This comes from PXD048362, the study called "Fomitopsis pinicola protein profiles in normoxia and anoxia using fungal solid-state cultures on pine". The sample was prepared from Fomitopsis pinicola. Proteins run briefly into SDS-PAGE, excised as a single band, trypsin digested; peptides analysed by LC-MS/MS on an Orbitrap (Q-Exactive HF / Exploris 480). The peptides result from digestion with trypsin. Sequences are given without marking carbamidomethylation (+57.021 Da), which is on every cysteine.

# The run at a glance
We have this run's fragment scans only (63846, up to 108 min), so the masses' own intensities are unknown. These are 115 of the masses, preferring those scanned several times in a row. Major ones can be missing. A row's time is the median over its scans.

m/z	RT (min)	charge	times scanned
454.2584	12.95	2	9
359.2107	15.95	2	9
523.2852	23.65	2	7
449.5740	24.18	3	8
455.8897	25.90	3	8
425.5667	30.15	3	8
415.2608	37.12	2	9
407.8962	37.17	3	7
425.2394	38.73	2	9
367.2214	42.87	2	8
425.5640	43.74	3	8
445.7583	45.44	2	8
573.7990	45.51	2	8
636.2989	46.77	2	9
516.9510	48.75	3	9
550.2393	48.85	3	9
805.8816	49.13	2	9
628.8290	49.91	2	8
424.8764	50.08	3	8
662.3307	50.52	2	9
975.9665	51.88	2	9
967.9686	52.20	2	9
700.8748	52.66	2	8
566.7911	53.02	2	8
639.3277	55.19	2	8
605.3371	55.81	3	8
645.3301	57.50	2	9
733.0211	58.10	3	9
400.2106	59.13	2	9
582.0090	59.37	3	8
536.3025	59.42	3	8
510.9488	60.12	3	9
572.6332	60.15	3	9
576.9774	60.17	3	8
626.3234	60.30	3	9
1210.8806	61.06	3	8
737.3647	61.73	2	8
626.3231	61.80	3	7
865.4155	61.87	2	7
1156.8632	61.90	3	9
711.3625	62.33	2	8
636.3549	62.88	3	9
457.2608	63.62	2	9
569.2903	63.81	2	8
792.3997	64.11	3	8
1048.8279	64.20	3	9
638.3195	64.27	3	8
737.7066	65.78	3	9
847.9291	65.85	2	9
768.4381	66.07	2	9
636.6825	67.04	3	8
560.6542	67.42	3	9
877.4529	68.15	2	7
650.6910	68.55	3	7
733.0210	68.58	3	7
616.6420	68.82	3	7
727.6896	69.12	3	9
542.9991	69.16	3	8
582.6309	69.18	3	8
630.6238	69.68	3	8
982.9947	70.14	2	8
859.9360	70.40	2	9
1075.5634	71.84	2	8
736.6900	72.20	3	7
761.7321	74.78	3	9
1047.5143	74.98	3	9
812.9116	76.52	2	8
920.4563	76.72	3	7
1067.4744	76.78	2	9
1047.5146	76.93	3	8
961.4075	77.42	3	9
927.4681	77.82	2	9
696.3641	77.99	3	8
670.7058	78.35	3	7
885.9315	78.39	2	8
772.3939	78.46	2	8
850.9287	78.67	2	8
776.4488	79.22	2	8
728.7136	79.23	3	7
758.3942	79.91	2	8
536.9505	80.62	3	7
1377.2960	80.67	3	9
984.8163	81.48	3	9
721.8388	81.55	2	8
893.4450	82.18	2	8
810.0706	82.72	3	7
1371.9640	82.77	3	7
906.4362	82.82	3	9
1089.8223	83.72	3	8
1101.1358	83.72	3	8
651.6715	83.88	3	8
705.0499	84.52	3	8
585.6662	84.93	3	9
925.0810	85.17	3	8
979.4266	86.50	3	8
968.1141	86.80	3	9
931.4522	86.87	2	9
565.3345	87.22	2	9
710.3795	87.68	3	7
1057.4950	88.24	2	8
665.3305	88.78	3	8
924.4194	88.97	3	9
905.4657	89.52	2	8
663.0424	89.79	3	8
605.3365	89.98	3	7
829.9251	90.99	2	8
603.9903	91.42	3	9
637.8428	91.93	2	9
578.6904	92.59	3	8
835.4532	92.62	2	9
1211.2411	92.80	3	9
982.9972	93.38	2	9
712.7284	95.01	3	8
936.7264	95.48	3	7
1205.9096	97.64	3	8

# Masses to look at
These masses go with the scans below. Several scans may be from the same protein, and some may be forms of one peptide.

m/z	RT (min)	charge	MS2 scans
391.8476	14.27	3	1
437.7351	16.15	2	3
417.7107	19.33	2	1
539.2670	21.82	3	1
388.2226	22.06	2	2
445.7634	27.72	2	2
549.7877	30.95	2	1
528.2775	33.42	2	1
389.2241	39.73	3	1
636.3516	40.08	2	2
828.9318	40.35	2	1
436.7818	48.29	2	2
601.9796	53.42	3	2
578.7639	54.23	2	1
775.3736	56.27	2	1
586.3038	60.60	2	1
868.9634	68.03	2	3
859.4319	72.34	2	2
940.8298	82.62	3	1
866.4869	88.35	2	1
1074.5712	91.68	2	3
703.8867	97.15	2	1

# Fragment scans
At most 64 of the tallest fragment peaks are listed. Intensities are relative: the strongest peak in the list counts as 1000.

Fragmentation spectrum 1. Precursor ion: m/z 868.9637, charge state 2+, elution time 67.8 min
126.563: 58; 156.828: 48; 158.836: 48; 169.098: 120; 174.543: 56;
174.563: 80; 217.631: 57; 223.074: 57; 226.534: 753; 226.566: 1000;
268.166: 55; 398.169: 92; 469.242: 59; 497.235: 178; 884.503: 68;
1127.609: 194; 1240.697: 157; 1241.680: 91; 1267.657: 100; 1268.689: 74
Peak annotations:
1127.609	y11
1240.697	y12
398.169	b5
497.235	b6
469.242	a6
268.166	int PAV
First choice: GGDPAVINESPLGQALAK (60%)
Source protein: Enhancer of mRNA-decapping protein 4 WD40 repeat region domain-containing protein (FOMPIDRAFT_1026825, S8ESN7, Fomitopsis schrenkii), if the peptide is right

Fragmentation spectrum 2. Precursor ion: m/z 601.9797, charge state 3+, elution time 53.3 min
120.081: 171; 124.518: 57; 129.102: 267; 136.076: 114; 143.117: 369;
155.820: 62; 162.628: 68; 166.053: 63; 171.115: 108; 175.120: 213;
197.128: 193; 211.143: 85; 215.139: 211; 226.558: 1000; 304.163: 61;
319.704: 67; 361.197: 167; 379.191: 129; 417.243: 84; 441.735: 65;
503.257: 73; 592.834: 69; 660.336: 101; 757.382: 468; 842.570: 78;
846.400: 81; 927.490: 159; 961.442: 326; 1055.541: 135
Peak annotations:
175.120	y1
304.163	y2
417.243	y3
660.336	y5
757.382	y6
379.191	y6++
927.490	y8
1055.541	y9
171.115	b2
143.117	a2
120.081	immonium F
First choice: GLSESFKQGLPNELER (99%)
Source protein: Enhancer of mRNA-decapping protein 4 WD40 repeat region domain-containing protein (FOMPIDRAFT_1026825, S8ESN7, Fomitopsis schrenkii)

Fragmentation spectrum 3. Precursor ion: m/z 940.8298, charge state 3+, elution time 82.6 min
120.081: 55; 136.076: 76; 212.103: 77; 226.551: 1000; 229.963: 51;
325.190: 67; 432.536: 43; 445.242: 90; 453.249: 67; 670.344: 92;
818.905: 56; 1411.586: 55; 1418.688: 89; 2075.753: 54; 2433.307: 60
Peak annotations:
445.242	y4
670.344	y6
1418.688	y13
136.076	immonium Y
First choice: LIEEVGLPVPNLQPTYTTNAPQPNSK (60%)
Source protein: PUM-HD domain-containing protein (FOMPIDRAFT_1023922, S8FPC6, Fomitopsis schrenkii), if the peptide is right

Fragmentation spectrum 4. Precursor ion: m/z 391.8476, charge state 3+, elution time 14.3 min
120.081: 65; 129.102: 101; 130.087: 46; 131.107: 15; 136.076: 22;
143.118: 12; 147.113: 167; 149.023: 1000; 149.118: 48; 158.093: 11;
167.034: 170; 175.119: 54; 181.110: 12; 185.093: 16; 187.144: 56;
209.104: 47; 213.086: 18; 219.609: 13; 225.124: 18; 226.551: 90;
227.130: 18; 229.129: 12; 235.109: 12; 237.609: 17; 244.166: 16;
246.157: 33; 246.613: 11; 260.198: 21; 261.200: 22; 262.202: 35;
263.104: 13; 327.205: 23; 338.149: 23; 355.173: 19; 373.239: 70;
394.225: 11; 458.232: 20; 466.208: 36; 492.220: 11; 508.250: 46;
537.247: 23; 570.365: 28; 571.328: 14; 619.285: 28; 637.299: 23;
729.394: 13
Peak annotations:
175.119	y1
246.157	y2
508.250	y4
637.299	y5
209.104	b2
338.149	b3
466.208	b4
537.247	b5
158.093	y1-NH3
229.129	y2-NH3
619.285	y5-H2O
181.110	a2
120.081	immonium F
First choice: AHEQAEDFAR (99%)
Source protein: Enhancer of mRNA-decapping protein 4 WD40 repeat region domain-containing protein (FOMPIDRAFT_1026825, S8ESN7, Fomitopsis schrenkii)

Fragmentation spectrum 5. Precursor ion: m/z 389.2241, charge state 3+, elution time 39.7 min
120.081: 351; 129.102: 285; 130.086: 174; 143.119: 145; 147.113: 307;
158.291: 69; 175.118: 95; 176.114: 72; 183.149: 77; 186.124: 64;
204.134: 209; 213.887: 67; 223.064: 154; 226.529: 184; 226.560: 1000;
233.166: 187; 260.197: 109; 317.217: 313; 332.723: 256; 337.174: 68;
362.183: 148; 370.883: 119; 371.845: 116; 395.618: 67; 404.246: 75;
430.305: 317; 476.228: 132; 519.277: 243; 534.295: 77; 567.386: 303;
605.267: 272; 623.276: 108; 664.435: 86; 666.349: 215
Peak annotations:
147.113	y1
260.197	y2
317.217	y3
430.305	y4
623.276	b5
129.102	y1-H2O
130.086	y1-NH3
362.183	b3-H2O
476.228	b4-H2O
605.267	b5-H2O
First choice: EIHNEILGLK (95%)
Source protein: Enhancer of mRNA-decapping protein 4 WD40 repeat region domain-containing protein (FOMPIDRAFT_1026825, S8ESN7, Fomitopsis schrenkii)

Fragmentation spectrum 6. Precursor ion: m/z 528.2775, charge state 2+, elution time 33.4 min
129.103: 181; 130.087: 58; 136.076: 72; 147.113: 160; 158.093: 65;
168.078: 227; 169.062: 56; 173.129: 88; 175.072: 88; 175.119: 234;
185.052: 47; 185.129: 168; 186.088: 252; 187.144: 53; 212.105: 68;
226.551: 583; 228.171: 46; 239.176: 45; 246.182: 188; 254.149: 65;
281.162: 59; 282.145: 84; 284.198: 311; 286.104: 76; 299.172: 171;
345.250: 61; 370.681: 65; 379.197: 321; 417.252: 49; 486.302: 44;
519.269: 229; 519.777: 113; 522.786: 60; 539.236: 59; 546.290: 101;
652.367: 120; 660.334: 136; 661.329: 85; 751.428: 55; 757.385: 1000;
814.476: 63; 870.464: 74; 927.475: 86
Against scan 2, the neutral mass is about 748.38 Da lighter. The peaks in common include scan 2's y1, y3, y5, y6 and y6++.
Peak annotations:
175.119	y1
417.252	y3
546.290	y4
660.334	y5
757.385	y6
379.197	y6++
870.464	y7
186.088	b2
299.172	b3
370.681	y6-NH3++
168.078	b2-H2O
169.062	b2-NH3
281.162	b3-H2O
282.145	b3-NH3
158.093	a2
519.269	parent-H2O++
212.105	int PN
First choice: QGLPNELER (99%)
Source protein: Enhancer of mRNA-decapping protein 4 WD40 repeat region domain-containing protein (FOMPIDRAFT_1026825, S8ESN7, Fomitopsis schrenkii)

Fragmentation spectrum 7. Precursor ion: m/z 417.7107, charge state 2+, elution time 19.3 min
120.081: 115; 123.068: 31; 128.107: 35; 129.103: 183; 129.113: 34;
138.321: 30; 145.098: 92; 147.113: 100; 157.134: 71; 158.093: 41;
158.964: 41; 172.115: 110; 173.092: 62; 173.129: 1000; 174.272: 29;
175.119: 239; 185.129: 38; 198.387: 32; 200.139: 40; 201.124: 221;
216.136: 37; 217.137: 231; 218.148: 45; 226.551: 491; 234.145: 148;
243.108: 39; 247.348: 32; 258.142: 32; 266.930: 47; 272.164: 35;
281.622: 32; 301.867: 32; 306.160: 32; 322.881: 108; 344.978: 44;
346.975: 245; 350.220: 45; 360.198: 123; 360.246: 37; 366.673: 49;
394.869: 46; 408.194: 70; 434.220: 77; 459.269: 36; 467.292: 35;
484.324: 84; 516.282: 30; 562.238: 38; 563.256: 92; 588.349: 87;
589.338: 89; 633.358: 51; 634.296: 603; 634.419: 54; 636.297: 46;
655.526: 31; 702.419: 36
Peak annotations:
175.119	y1
306.160	y2
434.220	y3
563.256	y4
634.296	y5
201.124	b2
272.164	b3
158.093	y1-NH3
173.129	a2
129.113	immonium R
First choice: SLAEQMR (95%)
Source protein: Enhancer of mRNA-decapping protein 4 WD40 repeat region domain-containing protein (FOMPIDRAFT_1026825, S8ESN7, Fomitopsis schrenkii)

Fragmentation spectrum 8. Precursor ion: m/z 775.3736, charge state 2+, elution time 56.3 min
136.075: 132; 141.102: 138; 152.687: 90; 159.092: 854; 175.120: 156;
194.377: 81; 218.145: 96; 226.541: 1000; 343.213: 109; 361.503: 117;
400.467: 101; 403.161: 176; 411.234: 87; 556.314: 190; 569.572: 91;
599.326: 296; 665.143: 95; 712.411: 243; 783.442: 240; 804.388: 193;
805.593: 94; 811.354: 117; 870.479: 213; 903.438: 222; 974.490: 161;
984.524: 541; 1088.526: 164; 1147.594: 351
Peak annotations:
175.120	y1
343.213	y3
599.326	y6
712.411	y7
783.442	y8
870.479	y9
984.524	y10
1147.594	y11
403.161	b3
136.075	immonium Y
159.092	immonium W
First choice: SEWYNSALANAPAR (99%)
Source protein: Enhancer of mRNA-decapping protein 4 WD40 repeat region domain-containing protein (FOMPIDRAFT_1026825, S8ESN7, Fomitopsis schrenkii)

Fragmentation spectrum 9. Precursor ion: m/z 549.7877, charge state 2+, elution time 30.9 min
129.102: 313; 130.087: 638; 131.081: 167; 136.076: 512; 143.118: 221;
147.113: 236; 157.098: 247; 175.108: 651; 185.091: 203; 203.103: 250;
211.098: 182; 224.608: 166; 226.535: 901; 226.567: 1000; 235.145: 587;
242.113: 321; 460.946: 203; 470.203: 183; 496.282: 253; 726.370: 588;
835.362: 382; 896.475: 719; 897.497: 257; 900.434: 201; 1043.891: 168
Peak annotations:
147.113	y1
496.282	y4
726.370	y6
896.475	y8
203.103	b2
129.102	y1-H2O
130.087	y1-NH3
185.091	b2-H2O
242.113	b3-H2O
175.108	a2
First choice: TTGITETTFK (90%)
Source protein: Guanine nucleotide-binding protein subunit alpha (FOMPIDRAFT_1034807, S8FUA4, Fomitopsis schrenkii)

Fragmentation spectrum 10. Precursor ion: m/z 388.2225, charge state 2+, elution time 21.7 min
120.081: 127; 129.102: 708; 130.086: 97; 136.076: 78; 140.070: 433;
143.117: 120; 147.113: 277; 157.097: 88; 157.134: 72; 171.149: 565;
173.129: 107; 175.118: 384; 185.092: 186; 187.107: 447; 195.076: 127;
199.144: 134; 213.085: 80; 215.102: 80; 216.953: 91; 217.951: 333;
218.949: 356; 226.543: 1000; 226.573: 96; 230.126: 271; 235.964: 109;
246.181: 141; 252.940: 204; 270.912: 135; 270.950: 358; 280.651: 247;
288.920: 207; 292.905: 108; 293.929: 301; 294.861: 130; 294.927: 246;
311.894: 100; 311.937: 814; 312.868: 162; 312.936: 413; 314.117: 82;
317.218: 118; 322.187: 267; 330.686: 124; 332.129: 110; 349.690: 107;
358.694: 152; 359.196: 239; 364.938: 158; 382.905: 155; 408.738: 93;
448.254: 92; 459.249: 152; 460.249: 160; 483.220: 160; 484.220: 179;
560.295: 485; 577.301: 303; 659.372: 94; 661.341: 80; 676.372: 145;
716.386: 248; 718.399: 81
Peak annotations:
147.113	y1
246.181	y2
317.218	y3
448.254	y4
577.301	y5
676.372	y6
199.144	b2
129.102	y1-H2O
130.086	y1-NH3
171.149	a2
First choice: VVEMAVK (90%)
Source protein: Enhancer of mRNA-decapping protein 4 WD40 repeat region domain-containing protein (FOMPIDRAFT_1026825, S8ESN7, Fomitopsis schrenkii)

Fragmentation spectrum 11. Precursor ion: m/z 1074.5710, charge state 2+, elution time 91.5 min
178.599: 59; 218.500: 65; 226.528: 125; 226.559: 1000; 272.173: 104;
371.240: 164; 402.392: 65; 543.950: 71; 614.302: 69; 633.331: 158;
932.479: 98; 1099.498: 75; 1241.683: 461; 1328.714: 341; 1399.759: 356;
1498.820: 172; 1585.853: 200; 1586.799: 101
Peak annotations:
272.173	y2
371.240	y3
633.331	y5
932.479	y8
1241.683	y11
1328.714	y12
1399.759	y13
1498.820	y14
1585.853	y15
First choice: VAQTYSVASPIVAIDFDVPR (90%)
Source protein: Enhancer of mRNA-decapping protein 4 WD40 repeat region domain-containing protein (FOMPIDRAFT_1026825, S8ESN7, Fomitopsis schrenkii)

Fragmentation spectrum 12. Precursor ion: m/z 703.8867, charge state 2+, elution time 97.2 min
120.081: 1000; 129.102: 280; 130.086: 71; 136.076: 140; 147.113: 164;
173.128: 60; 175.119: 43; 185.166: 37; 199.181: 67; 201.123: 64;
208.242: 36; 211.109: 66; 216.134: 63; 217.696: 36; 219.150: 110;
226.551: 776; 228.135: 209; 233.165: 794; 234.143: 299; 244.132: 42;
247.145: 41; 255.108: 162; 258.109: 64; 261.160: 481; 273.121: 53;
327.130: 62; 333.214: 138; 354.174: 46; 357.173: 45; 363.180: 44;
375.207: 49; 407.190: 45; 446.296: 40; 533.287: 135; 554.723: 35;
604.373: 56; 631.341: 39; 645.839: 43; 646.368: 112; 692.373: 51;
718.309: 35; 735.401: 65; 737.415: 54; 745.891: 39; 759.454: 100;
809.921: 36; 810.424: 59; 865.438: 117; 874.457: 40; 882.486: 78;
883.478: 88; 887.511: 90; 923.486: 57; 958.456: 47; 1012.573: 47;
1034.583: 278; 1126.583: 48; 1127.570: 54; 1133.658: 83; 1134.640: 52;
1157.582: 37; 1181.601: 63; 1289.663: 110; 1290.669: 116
Peak annotations:
175.119	y1
363.180	y3
533.287	y5
646.368	y6
759.454	y7
887.511	y8
1034.583	y9
1133.658	y10
273.121	b3
255.108	b3-H2O
354.174	b4-H2O
1157.582	b11-NH3
120.081	immonium F
First choice: NGTVFQLLGIMGR at M+1 (99%)
Source protein: Enhancer of mRNA-decapping protein 4 WD40 repeat region domain-containing protein (FOMPIDRAFT_1026825, S8ESN7, Fomitopsis schrenkii)

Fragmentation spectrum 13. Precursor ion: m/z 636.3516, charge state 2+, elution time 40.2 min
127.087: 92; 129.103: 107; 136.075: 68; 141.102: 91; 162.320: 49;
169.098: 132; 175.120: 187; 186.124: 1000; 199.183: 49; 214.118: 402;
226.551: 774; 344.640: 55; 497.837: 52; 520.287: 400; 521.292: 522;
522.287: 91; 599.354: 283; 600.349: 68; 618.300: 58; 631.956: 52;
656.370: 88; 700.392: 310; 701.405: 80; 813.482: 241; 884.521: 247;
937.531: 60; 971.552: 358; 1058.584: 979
Peak annotations:
175.120	y1
599.354	y5
700.392	y6
813.482	y7
884.521	y8
971.552	y9
1058.584	y10
214.118	b2
186.124	a2
First choice: NVSSAITPVVER (99%)
Source protein: Enhancer of mRNA-decapping protein 4 WD40 repeat region domain-containing protein (FOMPIDRAFT_1026825, S8ESN7, Fomitopsis schrenkii)

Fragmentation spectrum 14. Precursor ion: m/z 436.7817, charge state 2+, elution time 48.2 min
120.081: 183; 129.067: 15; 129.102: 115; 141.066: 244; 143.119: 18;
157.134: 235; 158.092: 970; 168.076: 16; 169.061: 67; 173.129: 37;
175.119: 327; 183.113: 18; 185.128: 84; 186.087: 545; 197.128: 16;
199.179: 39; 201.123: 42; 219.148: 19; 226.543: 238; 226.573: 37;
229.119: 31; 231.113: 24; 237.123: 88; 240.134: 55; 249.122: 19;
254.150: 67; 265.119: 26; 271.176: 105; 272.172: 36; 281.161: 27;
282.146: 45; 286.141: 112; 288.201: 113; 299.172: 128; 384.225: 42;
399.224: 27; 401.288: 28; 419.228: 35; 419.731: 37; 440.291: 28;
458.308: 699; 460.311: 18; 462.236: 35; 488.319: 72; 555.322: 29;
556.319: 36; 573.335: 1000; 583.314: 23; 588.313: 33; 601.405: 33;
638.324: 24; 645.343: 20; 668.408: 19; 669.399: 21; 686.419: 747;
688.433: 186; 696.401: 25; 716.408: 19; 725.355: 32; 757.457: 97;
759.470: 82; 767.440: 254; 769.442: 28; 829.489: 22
Peak annotations:
175.119	y1
288.201	y2
488.319	y4
601.405	y5
688.433	y6
759.470	y7
185.128	b2
158.092	y1-NH3
271.176	y2-NH3
254.150	b3-H2O
157.134	a2
First choice: LASLTVLR (99%)
Source protein: PUM-HD domain-containing protein (FOMPIDRAFT_1023922, S8FPC6, Fomitopsis schrenkii)
Probably co-isolated: NAIDGLIR, charge 2, m/z 436.25; its peaks: b2 186.087, b3 299.172, y3 401.288, y4 458.308, y5 573.335, y6 686.419, y7 757.457

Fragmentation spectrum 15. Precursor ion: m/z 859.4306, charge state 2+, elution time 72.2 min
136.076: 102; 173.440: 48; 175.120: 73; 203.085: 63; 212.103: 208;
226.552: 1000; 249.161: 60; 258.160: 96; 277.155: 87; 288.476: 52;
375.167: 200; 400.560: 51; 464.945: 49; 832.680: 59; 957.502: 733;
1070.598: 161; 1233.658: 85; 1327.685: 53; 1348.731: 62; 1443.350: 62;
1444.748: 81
Peak annotations:
175.120	y1
957.502	y8
1070.598	y9
1233.658	y10
1444.748	y12
203.085	b2
375.167	int PNY
136.076	immonium Y
First choice: MAAPNYLPTDQDILR (90%)
Source protein: Guanine nucleotide-binding protein subunit alpha (FOMPIDRAFT_1034807, S8FUA4, Fomitopsis schrenkii)

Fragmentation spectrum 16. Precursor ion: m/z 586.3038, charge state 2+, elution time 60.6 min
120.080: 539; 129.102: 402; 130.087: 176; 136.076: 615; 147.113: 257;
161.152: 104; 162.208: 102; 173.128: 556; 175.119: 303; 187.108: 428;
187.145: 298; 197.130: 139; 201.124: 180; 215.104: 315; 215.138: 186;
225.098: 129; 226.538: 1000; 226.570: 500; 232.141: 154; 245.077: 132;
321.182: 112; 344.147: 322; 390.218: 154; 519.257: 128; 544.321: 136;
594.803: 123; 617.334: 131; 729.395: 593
Peak annotations:
147.113	y1
390.218	y3
519.257	y4
729.395	y6
215.104	b2
344.147	b3
129.102	y1-H2O
130.087	y1-NH3
187.108	a2
First choice: VDEVPLEGWK (99%)
Source protein: NAD-binding protein (FOMPIDRAFT_160263, S8EKD1, Fomitopsis schrenkii)

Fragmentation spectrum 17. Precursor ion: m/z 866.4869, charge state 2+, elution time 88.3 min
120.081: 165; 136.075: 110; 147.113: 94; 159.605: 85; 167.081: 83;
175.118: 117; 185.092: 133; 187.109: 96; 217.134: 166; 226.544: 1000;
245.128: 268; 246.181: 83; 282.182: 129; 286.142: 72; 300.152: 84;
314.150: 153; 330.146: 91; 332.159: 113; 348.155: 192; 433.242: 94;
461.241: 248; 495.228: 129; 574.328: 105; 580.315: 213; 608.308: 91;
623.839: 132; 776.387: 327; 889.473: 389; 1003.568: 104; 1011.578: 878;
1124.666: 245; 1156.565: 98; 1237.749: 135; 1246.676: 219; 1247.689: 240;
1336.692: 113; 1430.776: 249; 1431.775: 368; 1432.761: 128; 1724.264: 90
Peak annotations:
147.113	y1
246.181	y2
1011.578	y9
1124.666	y10
1237.749	y11
245.128	b2
332.159	b3
495.228	b4
608.308	b5
314.150	b3-H2O
217.134	a2
580.315	a5
330.146	int PSY-H2O
348.155	int PSY
461.241	int PSYI
120.081	immonium F
136.075	immonium Y
First choice: FPSYILPQLQVAEVK (99%)
Source protein: Enhancer of mRNA-decapping protein 4 WD40 repeat region domain-containing protein (FOMPIDRAFT_1026825, S8ESN7, Fomitopsis schrenkii)

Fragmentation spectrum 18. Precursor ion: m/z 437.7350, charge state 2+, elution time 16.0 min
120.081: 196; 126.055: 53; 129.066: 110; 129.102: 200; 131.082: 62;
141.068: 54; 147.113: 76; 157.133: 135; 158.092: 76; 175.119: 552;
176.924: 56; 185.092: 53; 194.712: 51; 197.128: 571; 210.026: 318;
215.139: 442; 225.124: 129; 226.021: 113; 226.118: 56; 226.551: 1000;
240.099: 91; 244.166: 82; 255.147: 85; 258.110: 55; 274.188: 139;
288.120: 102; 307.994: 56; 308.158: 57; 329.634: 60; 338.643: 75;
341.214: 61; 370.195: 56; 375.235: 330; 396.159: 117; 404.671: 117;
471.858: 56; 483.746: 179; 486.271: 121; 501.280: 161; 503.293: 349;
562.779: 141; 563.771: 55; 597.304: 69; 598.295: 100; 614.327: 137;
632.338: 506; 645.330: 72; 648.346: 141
Peak annotations:
175.119	y1
274.188	y2
375.235	y3
503.293	y4
632.338	y5
158.092	y1-NH3
486.271	y4-NH3
614.327	y5-H2O
308.158	y5-NH3++
225.124	b2-H2O
215.139	a2
First choice: ELEQTVR (98%)
Source protein: Enhancer of mRNA-decapping protein 4 WD40 repeat region domain-containing protein (FOMPIDRAFT_1026825, S8ESN7, Fomitopsis schrenkii)

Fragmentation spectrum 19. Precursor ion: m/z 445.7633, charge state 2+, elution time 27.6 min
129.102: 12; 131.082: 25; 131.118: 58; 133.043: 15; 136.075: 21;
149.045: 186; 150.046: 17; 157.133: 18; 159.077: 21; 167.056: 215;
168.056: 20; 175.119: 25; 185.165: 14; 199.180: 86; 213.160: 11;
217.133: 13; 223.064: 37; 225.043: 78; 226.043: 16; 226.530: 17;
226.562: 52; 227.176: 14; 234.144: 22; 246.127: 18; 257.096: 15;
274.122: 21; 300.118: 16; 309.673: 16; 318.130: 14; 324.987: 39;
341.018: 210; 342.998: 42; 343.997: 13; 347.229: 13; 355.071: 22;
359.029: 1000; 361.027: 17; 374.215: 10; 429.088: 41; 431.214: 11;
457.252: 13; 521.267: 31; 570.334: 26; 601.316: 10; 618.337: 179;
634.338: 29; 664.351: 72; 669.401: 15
Peak annotations:
234.144	y2
347.229	y3
664.351	y6
227.176	b2
129.102	y1-H2O
199.180	a2
First choice: LISTELSK (90%)
Source protein: Enhancer of mRNA-decapping protein 4 WD40 repeat region domain-containing protein (FOMPIDRAFT_1026825, S8ESN7, Fomitopsis schrenkii)

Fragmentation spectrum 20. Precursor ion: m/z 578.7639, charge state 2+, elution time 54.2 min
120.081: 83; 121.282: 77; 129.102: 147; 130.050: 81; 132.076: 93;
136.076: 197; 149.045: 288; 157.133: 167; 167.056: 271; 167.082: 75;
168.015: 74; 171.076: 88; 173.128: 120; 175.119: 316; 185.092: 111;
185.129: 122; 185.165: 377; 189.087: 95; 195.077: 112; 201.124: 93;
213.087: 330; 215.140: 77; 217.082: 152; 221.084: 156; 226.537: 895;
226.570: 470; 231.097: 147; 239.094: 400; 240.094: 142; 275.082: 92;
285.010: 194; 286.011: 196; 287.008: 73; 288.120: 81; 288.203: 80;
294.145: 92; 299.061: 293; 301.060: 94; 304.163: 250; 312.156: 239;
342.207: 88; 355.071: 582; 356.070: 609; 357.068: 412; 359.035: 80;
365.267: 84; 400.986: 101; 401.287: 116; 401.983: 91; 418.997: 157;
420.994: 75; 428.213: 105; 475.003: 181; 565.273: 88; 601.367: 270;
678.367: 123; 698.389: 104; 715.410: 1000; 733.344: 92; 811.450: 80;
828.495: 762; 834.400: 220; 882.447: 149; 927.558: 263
Peak annotations:
175.119	y1
304.163	y2
565.273	y4
678.367	y5
882.447	y7
275.082	b2
120.081	immonium F
First choice: NCGFINFER (90%)
Source protein: PUM-HD domain-containing protein (FOMPIDRAFT_1023922, S8FPC6, Fomitopsis schrenkii)
Probably co-isolated: ETVINAELIR, charge 2, m/z 579.33; its peaks: b2 231.097, y2 288.203, y3 401.287, y5 601.367, y6 715.410, y7 828.495

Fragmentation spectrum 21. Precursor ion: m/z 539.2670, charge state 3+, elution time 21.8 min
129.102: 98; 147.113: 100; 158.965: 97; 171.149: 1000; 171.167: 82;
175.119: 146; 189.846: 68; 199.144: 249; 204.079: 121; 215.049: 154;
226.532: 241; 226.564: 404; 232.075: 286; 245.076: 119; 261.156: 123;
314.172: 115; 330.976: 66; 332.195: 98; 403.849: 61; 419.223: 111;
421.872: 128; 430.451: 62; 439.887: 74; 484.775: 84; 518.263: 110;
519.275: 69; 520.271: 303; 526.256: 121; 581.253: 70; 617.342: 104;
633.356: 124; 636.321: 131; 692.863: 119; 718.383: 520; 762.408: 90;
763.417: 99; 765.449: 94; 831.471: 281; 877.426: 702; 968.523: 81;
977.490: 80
Peak annotations:
175.119	y1
518.263	y4
617.342	y5
718.383	y6
831.471	y7
968.523	y8
484.775	y8++
636.321	y11++
692.863	y12++
232.075	b2
519.275	y9-H2O++
204.079	a2
First choice: ACLESSHITVSQQR (99%)
Source protein: PUM-HD domain-containing protein (FOMPIDRAFT_1023922, S8FPC6, Fomitopsis schrenkii)
Probably co-isolated: VVDEITSAGGK, charge 2, m/z 538.29; its peaks: y1 147.113, b2 199.144, y3 261.156, b3 314.172, y4 332.195, y5 419.223, y6 520.271, y7 633.356, y9 877.426

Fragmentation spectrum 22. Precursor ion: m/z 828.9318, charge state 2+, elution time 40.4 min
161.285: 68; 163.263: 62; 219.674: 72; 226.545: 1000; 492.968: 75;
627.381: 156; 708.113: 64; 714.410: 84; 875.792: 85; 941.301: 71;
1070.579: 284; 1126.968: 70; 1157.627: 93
Peak annotations:
627.381	y7
714.410	y8
1070.579	y12
1157.627	y13
First choice: GTNLNSPSATSPGGVLGK (60%)
Source protein: PUM-HD domain-containing protein (FOMPIDRAFT_1023922, S8FPC6, Fomitopsis schrenkii), if the peptide is right

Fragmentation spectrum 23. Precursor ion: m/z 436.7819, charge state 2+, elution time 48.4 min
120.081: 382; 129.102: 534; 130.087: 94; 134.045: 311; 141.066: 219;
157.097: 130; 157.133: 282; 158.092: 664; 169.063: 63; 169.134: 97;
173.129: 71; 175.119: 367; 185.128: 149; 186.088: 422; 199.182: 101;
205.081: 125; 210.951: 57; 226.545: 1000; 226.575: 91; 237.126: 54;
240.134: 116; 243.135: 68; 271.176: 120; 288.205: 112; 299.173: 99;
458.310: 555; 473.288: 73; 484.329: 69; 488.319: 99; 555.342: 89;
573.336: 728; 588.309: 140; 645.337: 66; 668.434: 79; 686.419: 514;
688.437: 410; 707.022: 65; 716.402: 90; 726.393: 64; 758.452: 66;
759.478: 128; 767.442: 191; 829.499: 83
Same precursor as scan 14 and at about the same time. The peaks in common include that scan's b2, y1, y2, y4, y6 and y7.
Peak annotations:
175.119	y1
288.205	y2
488.319	y4
688.437	y6
759.478	y7
185.128	b2
158.092	y1-NH3
271.176	y2-NH3
157.133	a2
First choice: LASLTVLR (99%)
Source protein: PUM-HD domain-containing protein (FOMPIDRAFT_1023922, S8FPC6, Fomitopsis schrenkii)
Probably co-isolated: NAIDGLIR, charge 2, m/z 436.25; its peaks: b2 186.088, b3 299.173, y4 458.310, y5 573.336, y6 686.419

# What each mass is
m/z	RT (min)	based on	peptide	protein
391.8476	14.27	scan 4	AHEQAEDFAR	Enhancer of mRNA-decapping protein 4 WD40 repeat region domain-containing protein (S8ESN7)
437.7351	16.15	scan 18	ELEQTVR	Enhancer of mRNA-decapping protein 4 WD40 repeat region domain-containing protein (S8ESN7)
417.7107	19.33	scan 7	SLAEQMR	Enhancer of mRNA-decapping protein 4 WD40 repeat region domain-containing protein (S8ESN7)
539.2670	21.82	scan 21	ACLESSHITVSQQR	PUM-HD domain-containing protein (S8FPC6)
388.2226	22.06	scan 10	VVEMAVK	Enhancer of mRNA-decapping protein 4 WD40 repeat region domain-containing protein (S8ESN7)
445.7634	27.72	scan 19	LISTELSK	Enhancer of mRNA-decapping protein 4 WD40 repeat region domain-containing protein (S8ESN7)
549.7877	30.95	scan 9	TTGITETTFK	Guanine nucleotide-binding protein subunit alpha (S8FUA4)
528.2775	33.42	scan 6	QGLPNELER	Enhancer of mRNA-decapping protein 4 WD40 repeat region domain-containing protein (S8ESN7)
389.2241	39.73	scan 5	EIHNEILGLK	Enhancer of mRNA-decapping protein 4 WD40 repeat region domain-containing protein (S8ESN7)
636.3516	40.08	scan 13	NVSSAITPVVER	Enhancer of mRNA-decapping protein 4 WD40 repeat region domain-containing protein (S8ESN7)
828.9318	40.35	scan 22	GTNLNSPSATSPGGVLGK (uncertain)	PUM-HD domain-containing protein (S8FPC6), if the peptide is right
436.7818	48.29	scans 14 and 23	LASLTVLR	PUM-HD domain-containing protein (S8FPC6)
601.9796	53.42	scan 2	GLSESFKQGLPNELER	Enhancer of mRNA-decapping protein 4 WD40 repeat region domain-containing protein (S8ESN7)
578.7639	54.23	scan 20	NCGFINFER	PUM-HD domain-containing protein (S8FPC6)
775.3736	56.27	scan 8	SEWYNSALANAPAR	Enhancer of mRNA-decapping protein 4 WD40 repeat region domain-containing protein (S8ESN7)
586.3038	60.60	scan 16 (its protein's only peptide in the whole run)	VDEVPLEGWK	NAD-binding protein (S8EKD1) (rests on one peptide)
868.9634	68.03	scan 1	GGDPAVINESPLGQALAK (uncertain)	Enhancer of mRNA-decapping protein 4 WD40 repeat region domain-containing protein (S8ESN7), if the peptide is right
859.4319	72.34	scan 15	MAAPNYLPTDQDILR	Guanine nucleotide-binding protein subunit alpha (S8FUA4)
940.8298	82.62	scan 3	LIEEVGLPVPNLQPTYTTNAPQPNSK (uncertain)	PUM-HD domain-containing protein (S8FPC6), if the peptide is right
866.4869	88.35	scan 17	FPSYILPQLQVAEVK	Enhancer of mRNA-decapping protein 4 WD40 repeat region domain-containing protein (S8ESN7)
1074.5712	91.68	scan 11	VAQTYSVASPIVAIDFDVPR	Enhancer of mRNA-decapping protein 4 WD40 repeat region domain-containing protein (S8ESN7)
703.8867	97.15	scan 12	NGTVFQLLGIMGR at M+1	Enhancer of mRNA-decapping protein 4 WD40 repeat region domain-containing protein (S8ESN7)

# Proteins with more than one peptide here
- Scans 2, 4, 5, 6, 7, 8, 10, 11, 12, 13, 17, 18 and 19: 13 peptides of Enhancer of mRNA-decapping protein 4 WD40 repeat region domain-containing protein (FOMPIDRAFT_1026825, S8ESN7, Fomitopsis schrenkii). These scans cover residues 599-618, 668-680, 808-836, 969-978, 985-992, 997-1003, 1033-1048, 1062-1073, 1101-1110 and 1130-1143 of its 1373 residues. Scan 1 may belong here too.
- Scans 9 and 15: 2 peptides of Guanine nucleotide-binding protein subunit alpha (FOMPIDRAFT_1034807, S8FUA4, Fomitopsis schrenkii). These scans cover residues 162-176 and 181-190 of its 354 residues.
- Scans 14, 20, 21 and 23: 3 peptides of PUM-HD domain-containing protein (FOMPIDRAFT_1023922, S8FPC6, Fomitopsis schrenkii). These scans cover residues 603-611, 937-950 and 1005-1012 of its 1277 residues. Scans 3 and 22 may belong here too.